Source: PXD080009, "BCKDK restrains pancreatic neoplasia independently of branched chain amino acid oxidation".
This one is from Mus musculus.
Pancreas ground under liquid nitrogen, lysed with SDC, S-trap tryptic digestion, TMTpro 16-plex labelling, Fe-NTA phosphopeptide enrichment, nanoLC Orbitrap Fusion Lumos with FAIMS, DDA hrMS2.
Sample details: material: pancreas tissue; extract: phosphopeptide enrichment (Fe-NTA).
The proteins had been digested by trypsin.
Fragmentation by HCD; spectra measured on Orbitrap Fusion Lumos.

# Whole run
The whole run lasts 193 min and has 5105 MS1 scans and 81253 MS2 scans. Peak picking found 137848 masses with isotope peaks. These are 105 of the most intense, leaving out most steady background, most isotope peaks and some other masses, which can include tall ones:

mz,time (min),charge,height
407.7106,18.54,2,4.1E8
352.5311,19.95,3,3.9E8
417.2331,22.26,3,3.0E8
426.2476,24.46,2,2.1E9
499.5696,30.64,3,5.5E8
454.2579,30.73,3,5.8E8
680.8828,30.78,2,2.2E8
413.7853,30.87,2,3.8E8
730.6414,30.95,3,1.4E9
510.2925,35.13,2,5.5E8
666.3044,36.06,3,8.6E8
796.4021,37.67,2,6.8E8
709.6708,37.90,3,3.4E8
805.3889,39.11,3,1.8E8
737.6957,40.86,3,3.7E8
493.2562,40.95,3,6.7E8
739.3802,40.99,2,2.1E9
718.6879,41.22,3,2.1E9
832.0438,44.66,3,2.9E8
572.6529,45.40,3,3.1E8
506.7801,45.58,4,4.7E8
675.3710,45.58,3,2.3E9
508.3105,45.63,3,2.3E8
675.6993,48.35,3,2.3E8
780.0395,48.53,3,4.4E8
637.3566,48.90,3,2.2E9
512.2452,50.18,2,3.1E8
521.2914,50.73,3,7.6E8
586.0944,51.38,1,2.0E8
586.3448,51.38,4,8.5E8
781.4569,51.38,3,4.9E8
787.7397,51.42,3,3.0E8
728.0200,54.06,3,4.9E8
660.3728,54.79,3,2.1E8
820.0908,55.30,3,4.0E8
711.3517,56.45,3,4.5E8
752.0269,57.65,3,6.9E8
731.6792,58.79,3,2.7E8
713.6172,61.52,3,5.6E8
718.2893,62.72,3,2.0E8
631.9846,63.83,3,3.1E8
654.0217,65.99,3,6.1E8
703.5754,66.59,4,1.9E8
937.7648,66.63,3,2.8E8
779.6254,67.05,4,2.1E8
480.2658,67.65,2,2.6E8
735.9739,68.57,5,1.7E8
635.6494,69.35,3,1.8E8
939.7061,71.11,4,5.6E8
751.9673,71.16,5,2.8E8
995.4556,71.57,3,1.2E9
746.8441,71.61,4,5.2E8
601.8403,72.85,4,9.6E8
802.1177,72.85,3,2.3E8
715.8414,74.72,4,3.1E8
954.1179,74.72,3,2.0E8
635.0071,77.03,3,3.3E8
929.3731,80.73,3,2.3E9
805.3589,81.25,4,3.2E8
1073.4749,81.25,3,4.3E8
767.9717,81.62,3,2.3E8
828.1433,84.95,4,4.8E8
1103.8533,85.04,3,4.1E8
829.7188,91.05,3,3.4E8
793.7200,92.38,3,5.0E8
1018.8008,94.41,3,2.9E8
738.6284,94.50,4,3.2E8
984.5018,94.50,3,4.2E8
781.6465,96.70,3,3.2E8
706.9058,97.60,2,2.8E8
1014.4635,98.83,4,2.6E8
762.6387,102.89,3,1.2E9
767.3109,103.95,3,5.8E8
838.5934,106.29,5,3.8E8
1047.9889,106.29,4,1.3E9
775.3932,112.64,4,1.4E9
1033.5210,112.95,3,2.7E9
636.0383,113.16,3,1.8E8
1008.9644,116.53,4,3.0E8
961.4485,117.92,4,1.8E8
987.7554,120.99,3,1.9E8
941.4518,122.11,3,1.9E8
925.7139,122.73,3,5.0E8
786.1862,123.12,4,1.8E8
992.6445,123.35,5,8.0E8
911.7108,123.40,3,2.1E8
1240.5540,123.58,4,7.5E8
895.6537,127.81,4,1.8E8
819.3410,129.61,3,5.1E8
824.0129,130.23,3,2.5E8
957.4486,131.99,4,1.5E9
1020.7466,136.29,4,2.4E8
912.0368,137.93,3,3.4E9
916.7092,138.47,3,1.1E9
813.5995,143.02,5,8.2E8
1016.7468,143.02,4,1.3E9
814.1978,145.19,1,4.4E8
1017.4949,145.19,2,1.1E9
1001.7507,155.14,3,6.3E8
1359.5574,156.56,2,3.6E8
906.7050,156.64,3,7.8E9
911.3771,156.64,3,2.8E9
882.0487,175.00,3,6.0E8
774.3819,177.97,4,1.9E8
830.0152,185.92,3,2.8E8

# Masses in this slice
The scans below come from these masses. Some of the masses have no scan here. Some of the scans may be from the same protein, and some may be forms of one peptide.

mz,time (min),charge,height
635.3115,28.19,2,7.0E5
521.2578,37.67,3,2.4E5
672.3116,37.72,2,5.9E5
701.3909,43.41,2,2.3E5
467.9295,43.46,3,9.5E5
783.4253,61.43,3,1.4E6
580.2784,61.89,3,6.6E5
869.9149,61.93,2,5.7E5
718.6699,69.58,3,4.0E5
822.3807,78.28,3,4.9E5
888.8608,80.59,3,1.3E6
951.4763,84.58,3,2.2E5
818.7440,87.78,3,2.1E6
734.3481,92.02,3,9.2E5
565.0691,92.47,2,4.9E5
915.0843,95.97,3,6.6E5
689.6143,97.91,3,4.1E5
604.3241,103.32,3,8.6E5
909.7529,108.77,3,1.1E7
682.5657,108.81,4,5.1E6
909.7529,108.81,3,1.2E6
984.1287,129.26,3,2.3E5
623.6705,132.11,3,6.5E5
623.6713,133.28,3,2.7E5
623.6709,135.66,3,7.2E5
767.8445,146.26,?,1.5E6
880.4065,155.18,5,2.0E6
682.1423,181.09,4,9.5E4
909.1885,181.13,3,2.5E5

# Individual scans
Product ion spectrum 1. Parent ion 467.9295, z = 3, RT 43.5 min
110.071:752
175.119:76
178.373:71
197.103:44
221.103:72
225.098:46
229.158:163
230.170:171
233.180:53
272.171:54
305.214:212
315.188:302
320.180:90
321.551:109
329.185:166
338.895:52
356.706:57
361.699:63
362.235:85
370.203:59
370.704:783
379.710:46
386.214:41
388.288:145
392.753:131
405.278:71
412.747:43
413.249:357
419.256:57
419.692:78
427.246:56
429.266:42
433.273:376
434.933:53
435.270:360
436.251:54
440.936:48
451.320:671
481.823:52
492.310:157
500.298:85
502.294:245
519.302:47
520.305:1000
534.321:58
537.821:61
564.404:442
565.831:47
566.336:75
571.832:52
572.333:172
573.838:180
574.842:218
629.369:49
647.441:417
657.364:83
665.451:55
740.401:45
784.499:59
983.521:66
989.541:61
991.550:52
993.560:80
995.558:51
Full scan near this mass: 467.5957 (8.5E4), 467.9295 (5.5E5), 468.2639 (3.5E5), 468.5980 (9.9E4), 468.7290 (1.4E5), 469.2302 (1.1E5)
Shortlist:
#1 [TMTpro]-GASHT[Phospho]LK[TMTpro] (0.95)
Ion assignments: y1 +K[TMTpro] (451.32), y2 +L (564.40), b1 +[TMTpro]-G (362.24), b2 +A (433.27), b3 +S (520.31), b4 +H (657.36), b4(2+) (329.19), b5(2+) +T[Phospho] (419.69), y3-H3PO4 (647.44), y4-H3PO4 (784.50), y4-H3PO4(2+) (392.75), b3-H2O (502.29), b4-H2O(2+) (320.18), b5-H3PO4 (740.40), b5-H3PO4(2+) (370.70), b6-H3PO4(2+) (427.25), a2 (405.28), a3 (492.31), a4 (629.37), precursor-H3PO4(3+) (435.27), int. SH-CO (197.10), int. SH (225.10), imm. H (110.07), whole tag (305.21)

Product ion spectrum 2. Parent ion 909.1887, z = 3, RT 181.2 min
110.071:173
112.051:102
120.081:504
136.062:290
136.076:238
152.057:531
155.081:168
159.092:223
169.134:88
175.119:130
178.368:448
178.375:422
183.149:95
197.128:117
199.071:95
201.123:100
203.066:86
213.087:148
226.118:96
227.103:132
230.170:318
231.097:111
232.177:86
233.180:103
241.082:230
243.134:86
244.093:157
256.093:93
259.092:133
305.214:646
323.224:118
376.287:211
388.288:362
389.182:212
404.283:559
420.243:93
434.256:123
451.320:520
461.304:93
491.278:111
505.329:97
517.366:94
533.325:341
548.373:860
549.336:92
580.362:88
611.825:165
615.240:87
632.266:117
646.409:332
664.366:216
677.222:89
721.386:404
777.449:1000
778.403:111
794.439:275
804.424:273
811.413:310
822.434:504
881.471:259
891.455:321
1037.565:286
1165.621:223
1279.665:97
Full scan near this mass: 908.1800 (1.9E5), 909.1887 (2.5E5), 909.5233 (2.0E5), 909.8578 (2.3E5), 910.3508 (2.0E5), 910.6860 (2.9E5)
Shortlist:
#1 [TMTpro]-VLEMPYQGGELSMVILLPK[TMTpro] (0.99)
Ion assignments: y1 +K[TMTpro] (451.32), y2 +P (548.37), b1 +[TMTpro]-V (404.28), b2 +L (517.37), b3 +E (646.41), b4 +M (777.45), b6 +PY (1037.57), b7 +Q (1165.62), b9 +GG (1279.67), a1 (376.29), int. GGE (244.09), int. PYQ (389.18), int. PYQGGE (632.27), imm. Y (136.08), whole tag (305.21)

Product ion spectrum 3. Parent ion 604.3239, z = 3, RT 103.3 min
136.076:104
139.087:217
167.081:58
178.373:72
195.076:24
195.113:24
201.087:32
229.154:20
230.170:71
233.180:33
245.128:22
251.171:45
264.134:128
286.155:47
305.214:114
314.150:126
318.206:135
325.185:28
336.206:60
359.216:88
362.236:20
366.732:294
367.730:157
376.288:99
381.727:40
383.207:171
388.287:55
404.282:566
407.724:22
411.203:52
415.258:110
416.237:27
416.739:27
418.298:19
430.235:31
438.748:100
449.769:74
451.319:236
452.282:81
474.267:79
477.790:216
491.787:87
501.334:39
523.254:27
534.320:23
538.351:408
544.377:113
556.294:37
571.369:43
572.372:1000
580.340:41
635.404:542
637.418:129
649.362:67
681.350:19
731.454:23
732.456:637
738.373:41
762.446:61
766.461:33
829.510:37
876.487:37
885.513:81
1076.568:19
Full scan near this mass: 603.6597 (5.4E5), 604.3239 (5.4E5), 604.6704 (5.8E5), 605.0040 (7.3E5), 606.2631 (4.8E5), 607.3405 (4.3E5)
Shortlist:
#1 [TMTpro]-FQS[Phospho]LNAEVSK[TMTpro] (0.90)
Ion assignments: y1 +K[TMTpro] (451.32), y2 +S (538.35), y3 +V (637.42), y4 +E (766.46), b1 +[TMTpro]-F (452.28), b2 +Q (580.34), b3-H3PO4 (649.36), b4-H3PO4 (762.45), b5-H3PO4 (876.49), b7-H3PO4 (1076.57), whole tag (305.21)

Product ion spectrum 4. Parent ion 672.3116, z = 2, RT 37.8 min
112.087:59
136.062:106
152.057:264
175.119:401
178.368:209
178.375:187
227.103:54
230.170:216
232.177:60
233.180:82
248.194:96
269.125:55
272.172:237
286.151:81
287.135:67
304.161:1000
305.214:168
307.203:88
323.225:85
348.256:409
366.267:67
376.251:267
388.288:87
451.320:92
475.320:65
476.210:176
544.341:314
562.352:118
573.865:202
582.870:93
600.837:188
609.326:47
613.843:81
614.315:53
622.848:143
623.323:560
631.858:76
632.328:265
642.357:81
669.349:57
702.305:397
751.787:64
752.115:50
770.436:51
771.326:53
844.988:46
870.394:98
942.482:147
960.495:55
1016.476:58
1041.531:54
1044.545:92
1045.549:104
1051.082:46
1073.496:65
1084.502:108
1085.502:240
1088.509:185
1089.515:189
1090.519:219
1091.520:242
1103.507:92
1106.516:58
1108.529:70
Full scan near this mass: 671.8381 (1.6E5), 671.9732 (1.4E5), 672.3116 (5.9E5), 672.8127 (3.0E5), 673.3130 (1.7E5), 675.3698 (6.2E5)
Shortlist:
#1 [TMTpro]-AVS[Phospho]PEGDER (0.99)
Ion assignments: y1 +R (175.12), y2 +E (304.16), y4 +GD (476.21), y6 +PE (702.31), b1 +[TMTpro]-A (376.25), b2 +V (475.32), y2-H2O (286.15), y2-NH3 (287.14), y7-H3PO4 (771.33), y8-H3PO4 (870.39), b3-H3PO4 (544.34), b5-H3PO4 (770.44), b7-H3PO4 (942.48), a1 (348.26), precursor-H3PO4(2+) (623.32), int. PE (227.10), imm. R-NH3 (112.09), whole tag (305.21)

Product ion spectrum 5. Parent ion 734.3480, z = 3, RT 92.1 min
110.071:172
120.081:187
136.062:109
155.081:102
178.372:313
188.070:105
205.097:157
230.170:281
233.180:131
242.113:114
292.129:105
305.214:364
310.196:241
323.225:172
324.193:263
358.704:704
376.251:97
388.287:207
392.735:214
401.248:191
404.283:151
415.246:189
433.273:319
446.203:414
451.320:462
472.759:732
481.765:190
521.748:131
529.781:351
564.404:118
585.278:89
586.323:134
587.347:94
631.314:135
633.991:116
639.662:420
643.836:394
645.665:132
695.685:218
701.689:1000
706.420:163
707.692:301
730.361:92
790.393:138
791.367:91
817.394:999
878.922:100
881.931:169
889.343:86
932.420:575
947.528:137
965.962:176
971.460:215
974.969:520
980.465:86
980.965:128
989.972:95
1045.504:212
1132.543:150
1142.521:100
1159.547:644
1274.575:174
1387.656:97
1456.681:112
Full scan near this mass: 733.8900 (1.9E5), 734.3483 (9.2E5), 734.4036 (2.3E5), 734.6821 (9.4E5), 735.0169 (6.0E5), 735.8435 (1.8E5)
Shortlist:
#1 [TMTpro]-RGES[Phospho]LDNLDSQRPGSW (0.99)
Ion assignments: y1 +W (205.10), y2 +S (292.13), y4 +PG (446.20), y6 +QR (730.36), y7 +S (817.39), y8 +D (932.42), y9 +L (1045.50), y10 +N (1159.55), y11 +D (1274.58), y12 +L (1387.66), b3(2+) +[TMTpro]-RGE (324.19), b6(2+) +S[Phospho]LD (521.75), y5-NH3 (585.28), y10-NH3 (1142.52), y13-H3PO4 (1456.68), b4-H3PO4(2+) (358.70), b5-H3PO4(2+) (415.25), b6-H3PO4(2+) (472.76), b7-H3PO4(2+) (529.78), b8-H3PO4(2+) (586.32), b9-H3PO4(2+) (643.84), b11-H2O(2+) (791.37), b15-H2O(2+) (989.97), precursor-H3PO4(3+) (701.69), int. PG (155.08), int. PGS (242.11), whole tag (305.21)

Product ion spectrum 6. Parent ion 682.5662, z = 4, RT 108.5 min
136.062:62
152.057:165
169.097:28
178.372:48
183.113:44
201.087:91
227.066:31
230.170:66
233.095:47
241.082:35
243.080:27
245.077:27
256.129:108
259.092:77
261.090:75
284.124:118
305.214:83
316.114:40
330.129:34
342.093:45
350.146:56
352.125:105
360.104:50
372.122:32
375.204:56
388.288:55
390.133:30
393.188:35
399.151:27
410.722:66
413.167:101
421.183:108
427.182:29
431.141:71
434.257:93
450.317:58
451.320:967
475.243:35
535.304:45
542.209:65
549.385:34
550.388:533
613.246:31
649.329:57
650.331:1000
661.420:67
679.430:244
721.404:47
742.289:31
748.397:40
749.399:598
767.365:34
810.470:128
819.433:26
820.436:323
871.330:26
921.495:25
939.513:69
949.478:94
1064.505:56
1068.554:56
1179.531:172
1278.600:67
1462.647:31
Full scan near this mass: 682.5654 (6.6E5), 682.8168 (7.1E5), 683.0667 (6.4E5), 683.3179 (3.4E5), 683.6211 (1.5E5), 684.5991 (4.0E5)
Shortlist:
#1 [TMTpro]-ETDVAEDDVDS[Phospho]VEEMEVK[TMTpro] (0.99)
Ion assignments: y1 +K[TMTpro] (451.32), y2 +V (550.39), y3 +E (679.43), y4 +M (810.47), y5 +E (939.51), y6 +E (1068.55), b1 +[TMTpro]-E (434.26), b2 +T (535.30), b3 +D (650.33), b4 +V (749.40), b5 +A (820.44), b6 +E (949.48), b7 +D (1064.51), b8 +D (1179.53), b9 +V (1278.60), y3-H2O (661.42), y5-H2O (921.50), b11-H3PO4 (1462.65), a4 (721.40), int. AE (201.09), int. ED-H2O (227.07), int. EM-CO (233.10), int. EE-H2O (241.08), int. EM-H2O (243.08), int. ED (245.08), int. EE (259.09), int. EM (261.09), int. AED (316.11), int. DDV (330.13), int. EDD-H2O (342.09), int. EDD (360.10), int. EEM-H2O (372.12), int. EEM (390.13), int. AEDD (431.14), whole tag (305.21)

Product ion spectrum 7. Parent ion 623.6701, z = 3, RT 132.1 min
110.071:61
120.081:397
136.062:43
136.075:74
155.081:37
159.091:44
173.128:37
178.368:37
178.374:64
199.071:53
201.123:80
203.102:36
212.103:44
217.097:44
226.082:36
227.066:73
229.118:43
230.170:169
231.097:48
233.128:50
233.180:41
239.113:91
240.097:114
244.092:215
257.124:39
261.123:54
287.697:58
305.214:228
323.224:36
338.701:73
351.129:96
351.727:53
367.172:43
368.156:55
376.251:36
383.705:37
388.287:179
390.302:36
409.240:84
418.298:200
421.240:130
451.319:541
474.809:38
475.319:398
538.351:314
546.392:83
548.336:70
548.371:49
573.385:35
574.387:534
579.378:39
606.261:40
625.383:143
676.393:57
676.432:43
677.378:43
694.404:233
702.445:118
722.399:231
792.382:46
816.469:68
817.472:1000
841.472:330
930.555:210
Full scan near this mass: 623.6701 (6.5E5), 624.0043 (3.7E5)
Shortlist:
#1 [TMTpro]-LGVQDLFS[Phospho]SSK[TMTpro] (0.99)
Ion assignments: y1 +K[TMTpro] (451.32), y2 +S (538.35), y3 +S (625.38), y4 +S[Phospho] (792.38), b1 +[TMTpro]-L (418.30), b2 +G (475.32), b3 +V (574.39), b4 +Q (702.45), b5 +D (817.47), b6 +L (930.56), y4-H3PO4 (694.40), y5-H3PO4 (841.47), y5-H3PO4(2+) (421.24), a1 (390.30), a3 (546.39), int. DL-CO (201.12), int. DL (229.12), int. QD (244.09), imm. F (120.08), whole tag (305.21)

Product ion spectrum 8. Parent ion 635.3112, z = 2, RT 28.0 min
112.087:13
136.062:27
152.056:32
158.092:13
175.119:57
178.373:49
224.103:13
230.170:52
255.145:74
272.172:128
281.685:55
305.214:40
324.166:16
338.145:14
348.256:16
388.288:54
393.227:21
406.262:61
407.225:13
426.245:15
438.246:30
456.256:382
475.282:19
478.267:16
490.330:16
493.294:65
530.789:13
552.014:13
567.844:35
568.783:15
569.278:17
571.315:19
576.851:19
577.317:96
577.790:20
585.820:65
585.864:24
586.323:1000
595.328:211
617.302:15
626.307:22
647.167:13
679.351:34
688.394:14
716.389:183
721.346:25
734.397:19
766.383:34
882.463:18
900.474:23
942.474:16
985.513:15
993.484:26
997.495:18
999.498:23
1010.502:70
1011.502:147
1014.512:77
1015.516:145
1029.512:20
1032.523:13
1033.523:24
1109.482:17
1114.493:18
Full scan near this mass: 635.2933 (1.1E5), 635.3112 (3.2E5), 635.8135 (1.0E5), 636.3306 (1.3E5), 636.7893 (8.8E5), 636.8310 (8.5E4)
Shortlist:
#1 [TMTpro]-TSPGS[Phospho]PSPR (0.90)
#2 [TMTpro]-TSPGSPS[Phospho]PR (0.05)
The site of the modification is ambiguous.
Ion assignments, assuming the first: y1 +R (175.12), y2 +P (272.17), y4 +PS (456.26), b1 +[TMTpro]-T (406.26), b2 +S (493.29), y1-NH3 (158.09), y2-NH3 (255.15), y4-H2O (438.25), y7-H3PO4 (679.35), y8-H3PO4 (766.38), b2-H2O (475.28), b5-H3PO4 (716.39), b7-H3PO4 (900.47), precursor-H3PO4(2+) (586.32), precursor-H2O(2+) (626.31), imm. R-NH3 (112.09), whole tag (305.21)

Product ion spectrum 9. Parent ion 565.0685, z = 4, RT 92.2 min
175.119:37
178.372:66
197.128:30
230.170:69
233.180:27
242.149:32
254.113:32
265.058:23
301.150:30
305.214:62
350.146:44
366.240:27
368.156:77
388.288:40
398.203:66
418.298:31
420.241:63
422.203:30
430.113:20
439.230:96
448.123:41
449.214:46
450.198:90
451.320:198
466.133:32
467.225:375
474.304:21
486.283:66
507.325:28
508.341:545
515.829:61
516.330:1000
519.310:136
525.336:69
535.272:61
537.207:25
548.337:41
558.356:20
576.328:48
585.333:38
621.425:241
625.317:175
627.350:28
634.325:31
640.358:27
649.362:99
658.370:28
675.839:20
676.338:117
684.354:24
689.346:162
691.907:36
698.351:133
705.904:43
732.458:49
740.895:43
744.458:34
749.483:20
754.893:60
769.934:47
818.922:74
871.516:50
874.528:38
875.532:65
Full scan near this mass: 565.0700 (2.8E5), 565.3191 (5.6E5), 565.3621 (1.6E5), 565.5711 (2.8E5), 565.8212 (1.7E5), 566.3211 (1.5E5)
Shortlist:
#1 [TMTpro]-DVINRS[Phospho]PTQLQLGK[TMTpro] (0.99)
Ion assignments: y1 +K[TMTpro] (451.32), y2 +G (508.34), y3 +L (621.43), y4 +Q (749.48), b1 +[TMTpro]-D (420.24), b2 +V (519.31), b6(2+) (535.27), b8(2+) +PT (634.33), b9(2+) +Q (698.35), b10(2+) +L (754.89), b11(2+) +Q (818.92), y4-NH3 (732.46), b6-H3PO4(2+) (486.28), b8-H3PO4(2+) (585.33), b8-H2O(2+) (625.32), b9-H3PO4(2+) (649.36), b9-H2O(2+) (689.35), b10-H3PO4(2+) (705.90), b11-H3PO4(2+) (769.93), int. QL (242.15), int. S[Phospho]P (265.06), whole tag (305.21)

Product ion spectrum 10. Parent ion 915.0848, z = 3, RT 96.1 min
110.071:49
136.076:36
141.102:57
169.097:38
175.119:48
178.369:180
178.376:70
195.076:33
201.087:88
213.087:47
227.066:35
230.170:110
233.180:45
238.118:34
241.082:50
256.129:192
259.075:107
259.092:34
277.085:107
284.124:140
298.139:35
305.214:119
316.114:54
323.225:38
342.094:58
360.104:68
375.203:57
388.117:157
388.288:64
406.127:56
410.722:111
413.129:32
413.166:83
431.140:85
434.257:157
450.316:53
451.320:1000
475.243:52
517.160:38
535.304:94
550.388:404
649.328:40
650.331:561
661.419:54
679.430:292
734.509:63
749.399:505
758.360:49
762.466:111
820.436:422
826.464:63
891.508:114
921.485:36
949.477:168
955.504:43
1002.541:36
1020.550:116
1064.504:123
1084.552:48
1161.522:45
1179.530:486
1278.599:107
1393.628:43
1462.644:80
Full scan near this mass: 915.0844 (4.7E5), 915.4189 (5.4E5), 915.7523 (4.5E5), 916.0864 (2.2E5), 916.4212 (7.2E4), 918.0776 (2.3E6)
Compared with scan 6, this peptide measures about 16.00 Da heavier. The peaks in common include scan 6's b5, b6, b7, b8, b9, y1, y2 and y3. Moved by the same mass: scan 6's y4 to 826.46, y5 to 955.50, y6 to 1084.55.
Shortlist:
#1 [TMTpro]-ETDVAEDDVDS[Phospho]VEEM[Oxidation]EVK[TMTpro] (0.99)
Ion assignments: y1 +K[TMTpro] (451.32), y2 +V (550.39), y3 +E (679.43), y4 +M[Oxidation] (826.46), y5 +E (955.50), y6 +E (1084.55), b1 +[TMTpro]-E (434.26), b2 +T (535.30), b3 +D (650.33), b4 +V (749.40), b5 +A (820.44), b6 +E (949.48), b7 +D (1064.50), b8 +D (1179.53), b9 +V (1278.60), b10 +D (1393.63), y3-H2O (661.42), y4-CH4SO (762.47), y5-CH4SO (891.51), y6-CH4SO (1020.55), b8-H2O (1161.52), b11-H3PO4 (1462.64), a6 (921.49), int. AE (201.09), int. EE-H2O (241.08), int. EM[Oxidation]-H2O (259.08), int. EE (259.09), int. EM[Oxidation] (277.09), int. AED (316.11), int. EDD-H2O (342.09), int. EDD (360.10), int. EEM[Oxidation]-H2O (388.12), int. EEM[Oxidation] (406.13), int. AEDD (431.14), whole tag (305.21)

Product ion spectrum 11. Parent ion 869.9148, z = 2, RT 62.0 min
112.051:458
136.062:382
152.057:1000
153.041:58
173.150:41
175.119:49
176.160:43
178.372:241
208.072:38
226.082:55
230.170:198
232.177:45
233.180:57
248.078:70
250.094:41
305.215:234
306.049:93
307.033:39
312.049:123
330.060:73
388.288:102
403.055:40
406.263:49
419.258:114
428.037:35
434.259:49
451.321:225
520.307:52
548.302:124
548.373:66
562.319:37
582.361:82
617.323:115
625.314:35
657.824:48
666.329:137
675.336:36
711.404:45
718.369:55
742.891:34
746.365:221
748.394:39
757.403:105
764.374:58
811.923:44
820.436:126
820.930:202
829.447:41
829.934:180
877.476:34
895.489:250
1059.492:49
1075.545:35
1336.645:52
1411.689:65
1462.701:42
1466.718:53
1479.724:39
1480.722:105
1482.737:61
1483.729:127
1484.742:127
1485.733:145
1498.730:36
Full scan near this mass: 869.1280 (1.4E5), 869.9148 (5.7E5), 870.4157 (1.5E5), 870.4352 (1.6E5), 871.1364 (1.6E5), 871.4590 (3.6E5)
Shortlist:
#1 [TMTpro]-NES[Phospho]EPSEMK[TMTpro] (0.95)
Ion assignments: y1 +K[TMTpro] (451.32), y2 +M (582.36), y3 +E (711.40), y5 +PS (895.49), b1 +[TMTpro]-N (419.26), b2 +E (548.30), y5-H2O (877.48), b3-H3PO4 (617.32), b4-H3PO4 (746.37), b7-H3PO4 (1059.49), a2 (520.31), precursor-H3PO4(2+) (820.93), whole tag (305.22)

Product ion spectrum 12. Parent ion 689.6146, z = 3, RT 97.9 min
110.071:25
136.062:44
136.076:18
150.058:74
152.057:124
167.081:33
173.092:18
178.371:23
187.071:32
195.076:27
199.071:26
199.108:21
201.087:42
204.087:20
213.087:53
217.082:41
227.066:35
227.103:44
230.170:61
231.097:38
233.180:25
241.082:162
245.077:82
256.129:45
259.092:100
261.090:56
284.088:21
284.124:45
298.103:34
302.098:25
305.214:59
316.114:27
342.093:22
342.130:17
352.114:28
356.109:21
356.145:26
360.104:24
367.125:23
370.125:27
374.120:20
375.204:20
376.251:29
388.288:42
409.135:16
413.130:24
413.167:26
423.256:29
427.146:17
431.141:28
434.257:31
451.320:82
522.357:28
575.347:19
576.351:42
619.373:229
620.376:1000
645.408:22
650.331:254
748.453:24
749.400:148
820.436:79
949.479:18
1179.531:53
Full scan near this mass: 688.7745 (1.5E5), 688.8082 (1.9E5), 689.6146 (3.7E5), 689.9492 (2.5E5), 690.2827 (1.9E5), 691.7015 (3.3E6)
Against scan 6, this peptide measures about 660.41 Da lighter. The peaks in common include that scan's b1, b3, b4, b5, b6 and b8. Shifted by that mass: scan 6's y4 to 150.06 (y1 here).
Shortlist:
#1 [TMTpro]-ETDVAEDDVDS[Phospho]VEEM (0.99)
Ion assignments: y1 +M (150.06), b1 +[TMTpro]-E (434.26), b3 +TD (650.33), b4 +V (749.40), b5 +A (820.44), b6 +E (949.48), b8 +DD (1179.53), y2-H2O (261.09), whole tag (305.21)

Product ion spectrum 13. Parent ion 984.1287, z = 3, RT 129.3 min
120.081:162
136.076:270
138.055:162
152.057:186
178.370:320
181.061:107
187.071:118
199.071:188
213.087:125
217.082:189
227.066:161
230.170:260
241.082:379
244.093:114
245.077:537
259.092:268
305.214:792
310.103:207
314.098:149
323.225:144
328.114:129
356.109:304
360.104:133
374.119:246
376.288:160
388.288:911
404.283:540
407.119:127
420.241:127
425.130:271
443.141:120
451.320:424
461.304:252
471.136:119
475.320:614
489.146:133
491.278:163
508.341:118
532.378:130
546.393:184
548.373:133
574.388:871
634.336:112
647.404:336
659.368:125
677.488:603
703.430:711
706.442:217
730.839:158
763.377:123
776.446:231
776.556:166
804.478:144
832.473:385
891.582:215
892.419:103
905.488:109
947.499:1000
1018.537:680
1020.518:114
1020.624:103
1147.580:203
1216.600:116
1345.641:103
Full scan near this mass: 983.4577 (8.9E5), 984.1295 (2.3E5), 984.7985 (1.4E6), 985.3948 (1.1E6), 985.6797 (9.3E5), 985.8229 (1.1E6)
Shortlist: not identified

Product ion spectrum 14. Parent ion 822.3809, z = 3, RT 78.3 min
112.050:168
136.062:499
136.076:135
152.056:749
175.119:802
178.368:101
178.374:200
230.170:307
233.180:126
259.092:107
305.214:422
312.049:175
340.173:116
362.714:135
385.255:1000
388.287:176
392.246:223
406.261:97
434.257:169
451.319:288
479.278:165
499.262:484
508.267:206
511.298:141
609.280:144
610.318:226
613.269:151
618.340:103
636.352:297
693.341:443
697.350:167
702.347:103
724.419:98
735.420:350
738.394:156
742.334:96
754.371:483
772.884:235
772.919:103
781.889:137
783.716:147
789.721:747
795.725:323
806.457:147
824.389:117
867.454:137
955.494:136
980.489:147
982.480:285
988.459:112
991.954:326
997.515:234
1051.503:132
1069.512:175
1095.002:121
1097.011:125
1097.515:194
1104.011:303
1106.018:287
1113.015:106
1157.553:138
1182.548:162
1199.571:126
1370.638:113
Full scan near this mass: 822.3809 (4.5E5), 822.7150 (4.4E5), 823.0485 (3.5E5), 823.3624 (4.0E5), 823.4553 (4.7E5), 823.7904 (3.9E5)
Shortlist:
#1 [TMTpro]-SSMSGLDSVSDSGEGRGS[Phospho]PLR (0.99)
Ion assignments: y1 +R (175.12), y3 +PL (385.26), y5 +GS[Phospho] (609.28), y14(2+) (742.33), b1 +[TMTpro]-S (392.25), b2 +S (479.28), b3 +M (610.32), b4 +S (697.35), b5 +G (754.37), b6 +L (867.45), b7 +D (982.48), b8 +S (1069.51), b11 +VSD (1370.64), y5-H3PO4 (511.30), y7-H3PO4 (724.42), y7-H3PO4(2+) (362.71), y10-H3PO4 (997.52), y10-H3PO4(2+) (499.26), y12-H3PO4 (1199.57), y14-H3PO4(2+) (693.34), y20-H3PO4(2+) (988.46), b8-H2O (1051.50), b18-H3PO4(2+) (991.95), precursor-H3PO4(3+) (789.72), whole tag (305.21)

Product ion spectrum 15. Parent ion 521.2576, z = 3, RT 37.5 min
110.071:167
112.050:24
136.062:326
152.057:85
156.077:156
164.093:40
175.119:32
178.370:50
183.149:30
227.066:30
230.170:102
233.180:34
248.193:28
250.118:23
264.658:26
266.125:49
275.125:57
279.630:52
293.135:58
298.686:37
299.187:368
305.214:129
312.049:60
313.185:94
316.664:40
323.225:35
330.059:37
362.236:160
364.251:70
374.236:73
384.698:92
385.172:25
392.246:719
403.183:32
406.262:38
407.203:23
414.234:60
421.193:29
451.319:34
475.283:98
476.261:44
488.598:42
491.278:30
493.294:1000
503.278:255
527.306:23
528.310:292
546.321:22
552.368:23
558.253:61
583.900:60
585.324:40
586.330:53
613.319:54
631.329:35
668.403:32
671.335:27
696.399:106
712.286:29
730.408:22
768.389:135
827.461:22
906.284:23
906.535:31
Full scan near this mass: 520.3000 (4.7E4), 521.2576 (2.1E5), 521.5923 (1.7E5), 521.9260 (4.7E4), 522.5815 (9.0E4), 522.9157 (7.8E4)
Shortlist:
#1 [TMTpro]-GPS[Phospho]PAPLHQHH (0.99)
Ion assignments: y1 +H (156.08), y2 +H (293.14), y3 +Q (421.19), y4 +H (558.25), y4(2+) (279.63), y5 +L (671.34), y6 +P (768.39), y6(2+) (384.70), b1 +[TMTpro]-G (362.24), y2-H2O (275.13), y3-H2O (403.18), b3-H3PO4 (528.31), b5-H3PO4 (696.40), b7-H3PO4 (906.54), b9-H3PO4(2+) (586.33), precursor-H3PO4(3+) (488.60), int. PLHQ (476.26), int. PLHQH (613.32), imm. H (110.07), whole tag (305.21)

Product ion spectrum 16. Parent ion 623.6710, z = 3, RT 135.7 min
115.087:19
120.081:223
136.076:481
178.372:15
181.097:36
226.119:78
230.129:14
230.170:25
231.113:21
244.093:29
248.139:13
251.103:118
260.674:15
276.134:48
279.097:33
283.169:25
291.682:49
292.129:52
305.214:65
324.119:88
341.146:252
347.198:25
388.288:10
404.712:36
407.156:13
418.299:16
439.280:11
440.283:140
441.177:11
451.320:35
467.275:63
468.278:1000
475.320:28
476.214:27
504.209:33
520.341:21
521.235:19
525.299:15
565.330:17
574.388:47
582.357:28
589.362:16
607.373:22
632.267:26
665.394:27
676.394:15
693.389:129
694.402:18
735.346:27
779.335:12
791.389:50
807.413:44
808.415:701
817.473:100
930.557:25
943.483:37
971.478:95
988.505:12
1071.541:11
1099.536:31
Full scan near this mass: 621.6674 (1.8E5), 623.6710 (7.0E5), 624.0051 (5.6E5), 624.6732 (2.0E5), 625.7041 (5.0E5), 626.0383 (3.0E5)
Same precursor as scan 7, but 4 min later. A modification may sit on another residue here, which would move the fragments between the two sites. Recurring here: scan 7's b1, b2, b3, b5, b6 and y1.
Shortlist:
#1 [TMTpro]-LGVQDLFSSS[Phospho]K[TMTpro] (0.70)
#2 [TMTpro]-LGVQDLFSS[Phospho]SK[TMTpro] (0.10)
#3 [TMTpro]-LGVQDLFS[Phospho]SSK[TMTpro] (0.10)
The site of the modification is ambiguous.
Ion assignments, assuming the first: y1 +K[TMTpro] (451.32), b1 +[TMTpro]-L (418.30), b2 +G (475.32), b3 +V (574.39), b5 +QD (817.47), b6 +L (930.56), y2-H3PO4 (520.34), y2-H3PO4(2+) (260.67), y3-H3PO4 (607.37), y4-H3PO4 (694.40), imm. F (120.08), whole tag (305.21)

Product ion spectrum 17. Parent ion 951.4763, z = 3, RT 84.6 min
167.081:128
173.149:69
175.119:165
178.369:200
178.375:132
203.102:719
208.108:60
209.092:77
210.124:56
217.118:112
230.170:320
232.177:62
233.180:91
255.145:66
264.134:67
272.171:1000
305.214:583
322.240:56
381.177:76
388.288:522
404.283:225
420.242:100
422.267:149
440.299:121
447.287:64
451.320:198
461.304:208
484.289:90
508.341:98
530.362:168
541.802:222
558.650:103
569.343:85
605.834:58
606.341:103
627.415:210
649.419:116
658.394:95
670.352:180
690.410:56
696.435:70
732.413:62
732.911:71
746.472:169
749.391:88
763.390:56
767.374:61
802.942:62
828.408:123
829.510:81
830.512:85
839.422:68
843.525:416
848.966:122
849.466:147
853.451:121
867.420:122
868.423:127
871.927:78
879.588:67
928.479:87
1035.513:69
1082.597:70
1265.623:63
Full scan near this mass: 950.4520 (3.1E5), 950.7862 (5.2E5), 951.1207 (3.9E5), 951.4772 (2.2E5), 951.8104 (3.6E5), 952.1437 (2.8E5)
Shortlist: no reliable match

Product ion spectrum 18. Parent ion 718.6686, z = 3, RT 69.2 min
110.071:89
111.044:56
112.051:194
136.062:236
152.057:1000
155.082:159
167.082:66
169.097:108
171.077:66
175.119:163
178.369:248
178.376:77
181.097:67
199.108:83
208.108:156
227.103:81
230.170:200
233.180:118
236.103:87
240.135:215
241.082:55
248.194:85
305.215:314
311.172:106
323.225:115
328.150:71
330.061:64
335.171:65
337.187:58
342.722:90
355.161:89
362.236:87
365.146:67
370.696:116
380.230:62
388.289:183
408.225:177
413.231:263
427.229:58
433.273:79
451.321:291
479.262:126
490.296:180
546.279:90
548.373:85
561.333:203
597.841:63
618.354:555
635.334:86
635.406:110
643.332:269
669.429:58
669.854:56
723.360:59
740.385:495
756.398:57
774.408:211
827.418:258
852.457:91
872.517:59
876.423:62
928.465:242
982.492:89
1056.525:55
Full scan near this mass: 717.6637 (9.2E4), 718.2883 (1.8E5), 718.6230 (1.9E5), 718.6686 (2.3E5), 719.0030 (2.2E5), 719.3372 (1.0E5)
Shortlist:
#1 [TMTpro]-GGAAGSS[Phospho]PEQTSPPGGAWR (0.85)
#2 [TMTpro]-GGAAGS[Phospho]SPEQTSPPGGAWR (0.15)
The site of the modification is ambiguous.
Ion assignments, assuming the first: y1 +R (175.12), y5 (546.28), y6 +P (643.33), y7 +P (740.39), y7(2+) (370.70), y8 +S (827.42), y9 +T (928.47), y10 +Q (1056.53), b1 +[TMTpro]-G (362.24), b3 +GA (490.30), b4 +A (561.33), b5 +G (618.35), y3-NH3(2+) (208.11), y7-NH3 (723.36), b7-H3PO4 (774.41), int. PEQ (355.16), whole tag (305.22)

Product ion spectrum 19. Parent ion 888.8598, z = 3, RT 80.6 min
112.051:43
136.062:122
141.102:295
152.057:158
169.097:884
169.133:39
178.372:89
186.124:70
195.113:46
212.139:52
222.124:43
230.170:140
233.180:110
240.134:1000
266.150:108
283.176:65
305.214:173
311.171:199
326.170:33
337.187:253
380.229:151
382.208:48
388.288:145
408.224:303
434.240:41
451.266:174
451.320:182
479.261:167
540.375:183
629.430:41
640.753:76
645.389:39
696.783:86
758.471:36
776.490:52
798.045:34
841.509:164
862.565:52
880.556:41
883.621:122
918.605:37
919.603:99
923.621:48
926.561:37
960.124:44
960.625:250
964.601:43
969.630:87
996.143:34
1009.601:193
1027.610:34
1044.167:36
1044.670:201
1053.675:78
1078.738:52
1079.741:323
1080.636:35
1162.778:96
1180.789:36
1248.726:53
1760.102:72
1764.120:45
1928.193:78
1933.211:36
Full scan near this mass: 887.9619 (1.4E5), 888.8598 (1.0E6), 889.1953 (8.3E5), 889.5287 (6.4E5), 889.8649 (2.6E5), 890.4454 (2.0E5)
Shortlist:
#1 [TMTpro]-LSYLVATEIC[Carbamidomethyl]MPVK[TMTpro]K[TMTpro] (0.80)
Ion assignments: y1 +K[TMTpro] (451.32), y2 +K[TMTpro] (883.62), y4 +PV (1079.74), y4(2+) (540.38), whole tag (305.21)

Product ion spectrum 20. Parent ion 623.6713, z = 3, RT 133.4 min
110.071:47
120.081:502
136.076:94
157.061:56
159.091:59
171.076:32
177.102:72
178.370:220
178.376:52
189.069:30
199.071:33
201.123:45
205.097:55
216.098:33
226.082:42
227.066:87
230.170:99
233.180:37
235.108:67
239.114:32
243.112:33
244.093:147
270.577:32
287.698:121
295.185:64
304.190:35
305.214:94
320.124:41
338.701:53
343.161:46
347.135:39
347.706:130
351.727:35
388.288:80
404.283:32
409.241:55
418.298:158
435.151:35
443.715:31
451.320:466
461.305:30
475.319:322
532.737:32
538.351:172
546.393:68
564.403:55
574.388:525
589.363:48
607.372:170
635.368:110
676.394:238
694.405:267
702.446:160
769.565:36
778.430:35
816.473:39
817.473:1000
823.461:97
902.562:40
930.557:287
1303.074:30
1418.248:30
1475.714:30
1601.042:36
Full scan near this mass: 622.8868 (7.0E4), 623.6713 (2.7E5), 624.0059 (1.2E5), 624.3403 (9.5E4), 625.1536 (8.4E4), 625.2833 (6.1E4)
Same precursor as scan 7. A modification may sit on another residue here, which would move the fragments between the two sites. Recurring here: scan 7's b1, b2, b3, b4, b5, b6, y1 and y2.
Shortlist:
#1 [TMTpro]-LGVQDLFSS[Phospho]SK[TMTpro] (0.95)
Ion assignments: y1 +K[TMTpro] (451.32), y2 +S (538.35), b1 +[TMTpro]-L (418.30), b2 +G (475.32), b3 +V (574.39), b4 +Q (702.45), b5 +D (817.47), b6 +L (930.56), y3-H3PO4 (607.37), y3-H3PO4(2+) (304.19), y4-H3PO4 (694.41), y4-H3PO4(2+) (347.71), a3 (546.39), a6 (902.56), int. QD-CO (216.10), int. FS (235.11), int. QD (244.09), int. VQD (343.16), imm. F (120.08), whole tag (305.21)

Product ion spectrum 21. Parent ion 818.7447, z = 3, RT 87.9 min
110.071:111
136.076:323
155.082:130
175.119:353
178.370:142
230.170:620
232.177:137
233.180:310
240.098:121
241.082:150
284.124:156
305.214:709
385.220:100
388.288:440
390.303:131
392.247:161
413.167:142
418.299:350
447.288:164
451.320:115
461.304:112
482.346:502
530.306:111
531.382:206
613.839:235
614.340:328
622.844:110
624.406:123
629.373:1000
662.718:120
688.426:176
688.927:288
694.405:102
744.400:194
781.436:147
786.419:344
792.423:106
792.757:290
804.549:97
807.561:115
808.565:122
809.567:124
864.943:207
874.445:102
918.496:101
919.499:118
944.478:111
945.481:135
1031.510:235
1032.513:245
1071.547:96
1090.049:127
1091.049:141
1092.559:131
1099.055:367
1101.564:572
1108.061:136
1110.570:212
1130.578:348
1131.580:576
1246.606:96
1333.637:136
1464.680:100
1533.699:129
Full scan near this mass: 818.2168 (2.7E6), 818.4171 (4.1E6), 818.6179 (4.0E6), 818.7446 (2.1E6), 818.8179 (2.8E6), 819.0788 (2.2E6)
Shortlist:
#1 [TMTpro]-SK[TMTpro]S[Phospho]MSDVSAEDVQNLR (0.90)
#2 [TMTpro]-SK[TMTpro]SMS[Phospho]DVSAEDVQNLR (0.10)
The site of the modification is ambiguous.
Ion assignments, assuming the first: y1 +R (175.12), y4 +QNL (530.31), y5 +V (629.37), y6 +D (744.40), y8 +AE (944.48), y9 +S (1031.51), y10 +V (1130.58), b1 +[TMTpro]-S (392.25), y3-NH3 (385.22), b3-H3PO4(2+) (447.29), b6-H3PO4(2+) (613.84), whole tag (305.21), b6-H3PO4(2+) isotope (614.34), y9 isotope (1032.51)

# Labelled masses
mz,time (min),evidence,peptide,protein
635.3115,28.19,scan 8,[TMTpro]-TSPGS[Phospho]PSPR (site uncertain),Lmo7
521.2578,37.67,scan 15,[TMTpro]-GPS[Phospho]PAPLHQHH,Limd1
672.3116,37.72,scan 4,[TMTpro]-AVS[Phospho]PEGDER,Arhgap32
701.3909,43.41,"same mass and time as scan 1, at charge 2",[TMTpro]-GASHT[Phospho]LK[TMTpro],Serpinb1a (or a close relative)
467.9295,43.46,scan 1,[TMTpro]-GASHT[Phospho]LK[TMTpro],Serpinb1a (or a close relative)
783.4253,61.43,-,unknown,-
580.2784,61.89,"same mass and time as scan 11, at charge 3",[TMTpro]-NES[Phospho]EPSEMK[TMTpro],Arhgap32
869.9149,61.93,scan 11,[TMTpro]-NES[Phospho]EPSEMK[TMTpro],Arhgap32
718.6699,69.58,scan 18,[TMTpro]-GGAAGSS[Phospho]PEQTSPPGGAWR (site uncertain),Mapkapk2
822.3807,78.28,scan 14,[TMTpro]-SSMSGLDSVSDSGEGRGS[Phospho]PLR,Lmo7
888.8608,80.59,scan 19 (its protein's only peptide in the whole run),[TMTpro]-LSYLVATEIC[Carbamidomethyl]MPVK[TMTpro]K[TMTpro] (uncertain),"Rasgef1b, if the peptide is right (rests on one peptide)"
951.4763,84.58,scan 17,unknown,-
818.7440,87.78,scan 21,[TMTpro]-SK[TMTpro]S[Phospho]MSDVSAEDVQNLR (site uncertain),Lmo7
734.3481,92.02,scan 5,[TMTpro]-RGES[Phospho]LDNLDSQRPGSW,Lmo7
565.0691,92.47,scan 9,[TMTpro]-DVINRS[Phospho]PTQLQLGK[TMTpro],Arhgap32
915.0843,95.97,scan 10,[TMTpro]-ETDVAEDDVDS[Phospho]VEEM[Oxidation]EVK[TMTpro],Tsr2
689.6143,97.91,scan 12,[TMTpro]-ETDVAEDDVDS[Phospho]VEEM,Tsr2
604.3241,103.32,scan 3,[TMTpro]-FQS[Phospho]LNAEVSK[TMTpro],Serpinb1a
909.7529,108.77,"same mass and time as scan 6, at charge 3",[TMTpro]-ETDVAEDDVDS[Phospho]VEEMEVK[TMTpro],Tsr2
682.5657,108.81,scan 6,[TMTpro]-ETDVAEDDVDS[Phospho]VEEMEVK[TMTpro],Tsr2
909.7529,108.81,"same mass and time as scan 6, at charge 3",[TMTpro]-ETDVAEDDVDS[Phospho]VEEMEVK[TMTpro],Tsr2
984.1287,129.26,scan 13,unknown,-
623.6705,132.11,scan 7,[TMTpro]-LGVQDLFS[Phospho]SSK[TMTpro],Serpinb1a (or a close relative)
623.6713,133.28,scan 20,[TMTpro]-LGVQDLFSS[Phospho]SK[TMTpro],Serpinb1a (or a close relative)
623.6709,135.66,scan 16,[TMTpro]-LGVQDLFSSS[Phospho]K[TMTpro] (site uncertain),Serpinb1a (or a close relative)
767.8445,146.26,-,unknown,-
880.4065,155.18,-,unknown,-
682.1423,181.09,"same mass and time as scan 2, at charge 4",[TMTpro]-VLEMPYQGGELSMVILLPK[TMTpro],Serpinb1a
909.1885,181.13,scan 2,[TMTpro]-VLEMPYQGGELSMVILLPK[TMTpro],Serpinb1a

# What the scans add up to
- Scans 1, 2, 3, 7, 16 and 20: 4 peptides of Leukocyte elastase inhibitor A (Serpinb1a, Q9D154). These scans cover residues 70-79, 81-87, 216-234 and 291-301 of its 379 residues. 2 of the peptides could also come from a close relative.
- Scans 4, 9 and 11: 3 peptides of Rho GTPase-activating protein 32 (Arhgap32, Q811P8). These scans cover residues 680-688, 947-960 and 1821-1829 of its 2089 residues.
- Scans 5, 8, 14 and 21: 4 peptides of LIM domain only 7 (Lmo7, A0AAQ4VMW3). These scans cover residues 650-665, 1003-1023, 1544-1559 and 1612-1620 of its 1713 residues.
- Scans 6, 10 and 12: 2 peptides of Pre-rRNA-processing protein TSR2 homolog (Tsr2, H7BWY8). These scans cover residues 133-150 of its 195 residues.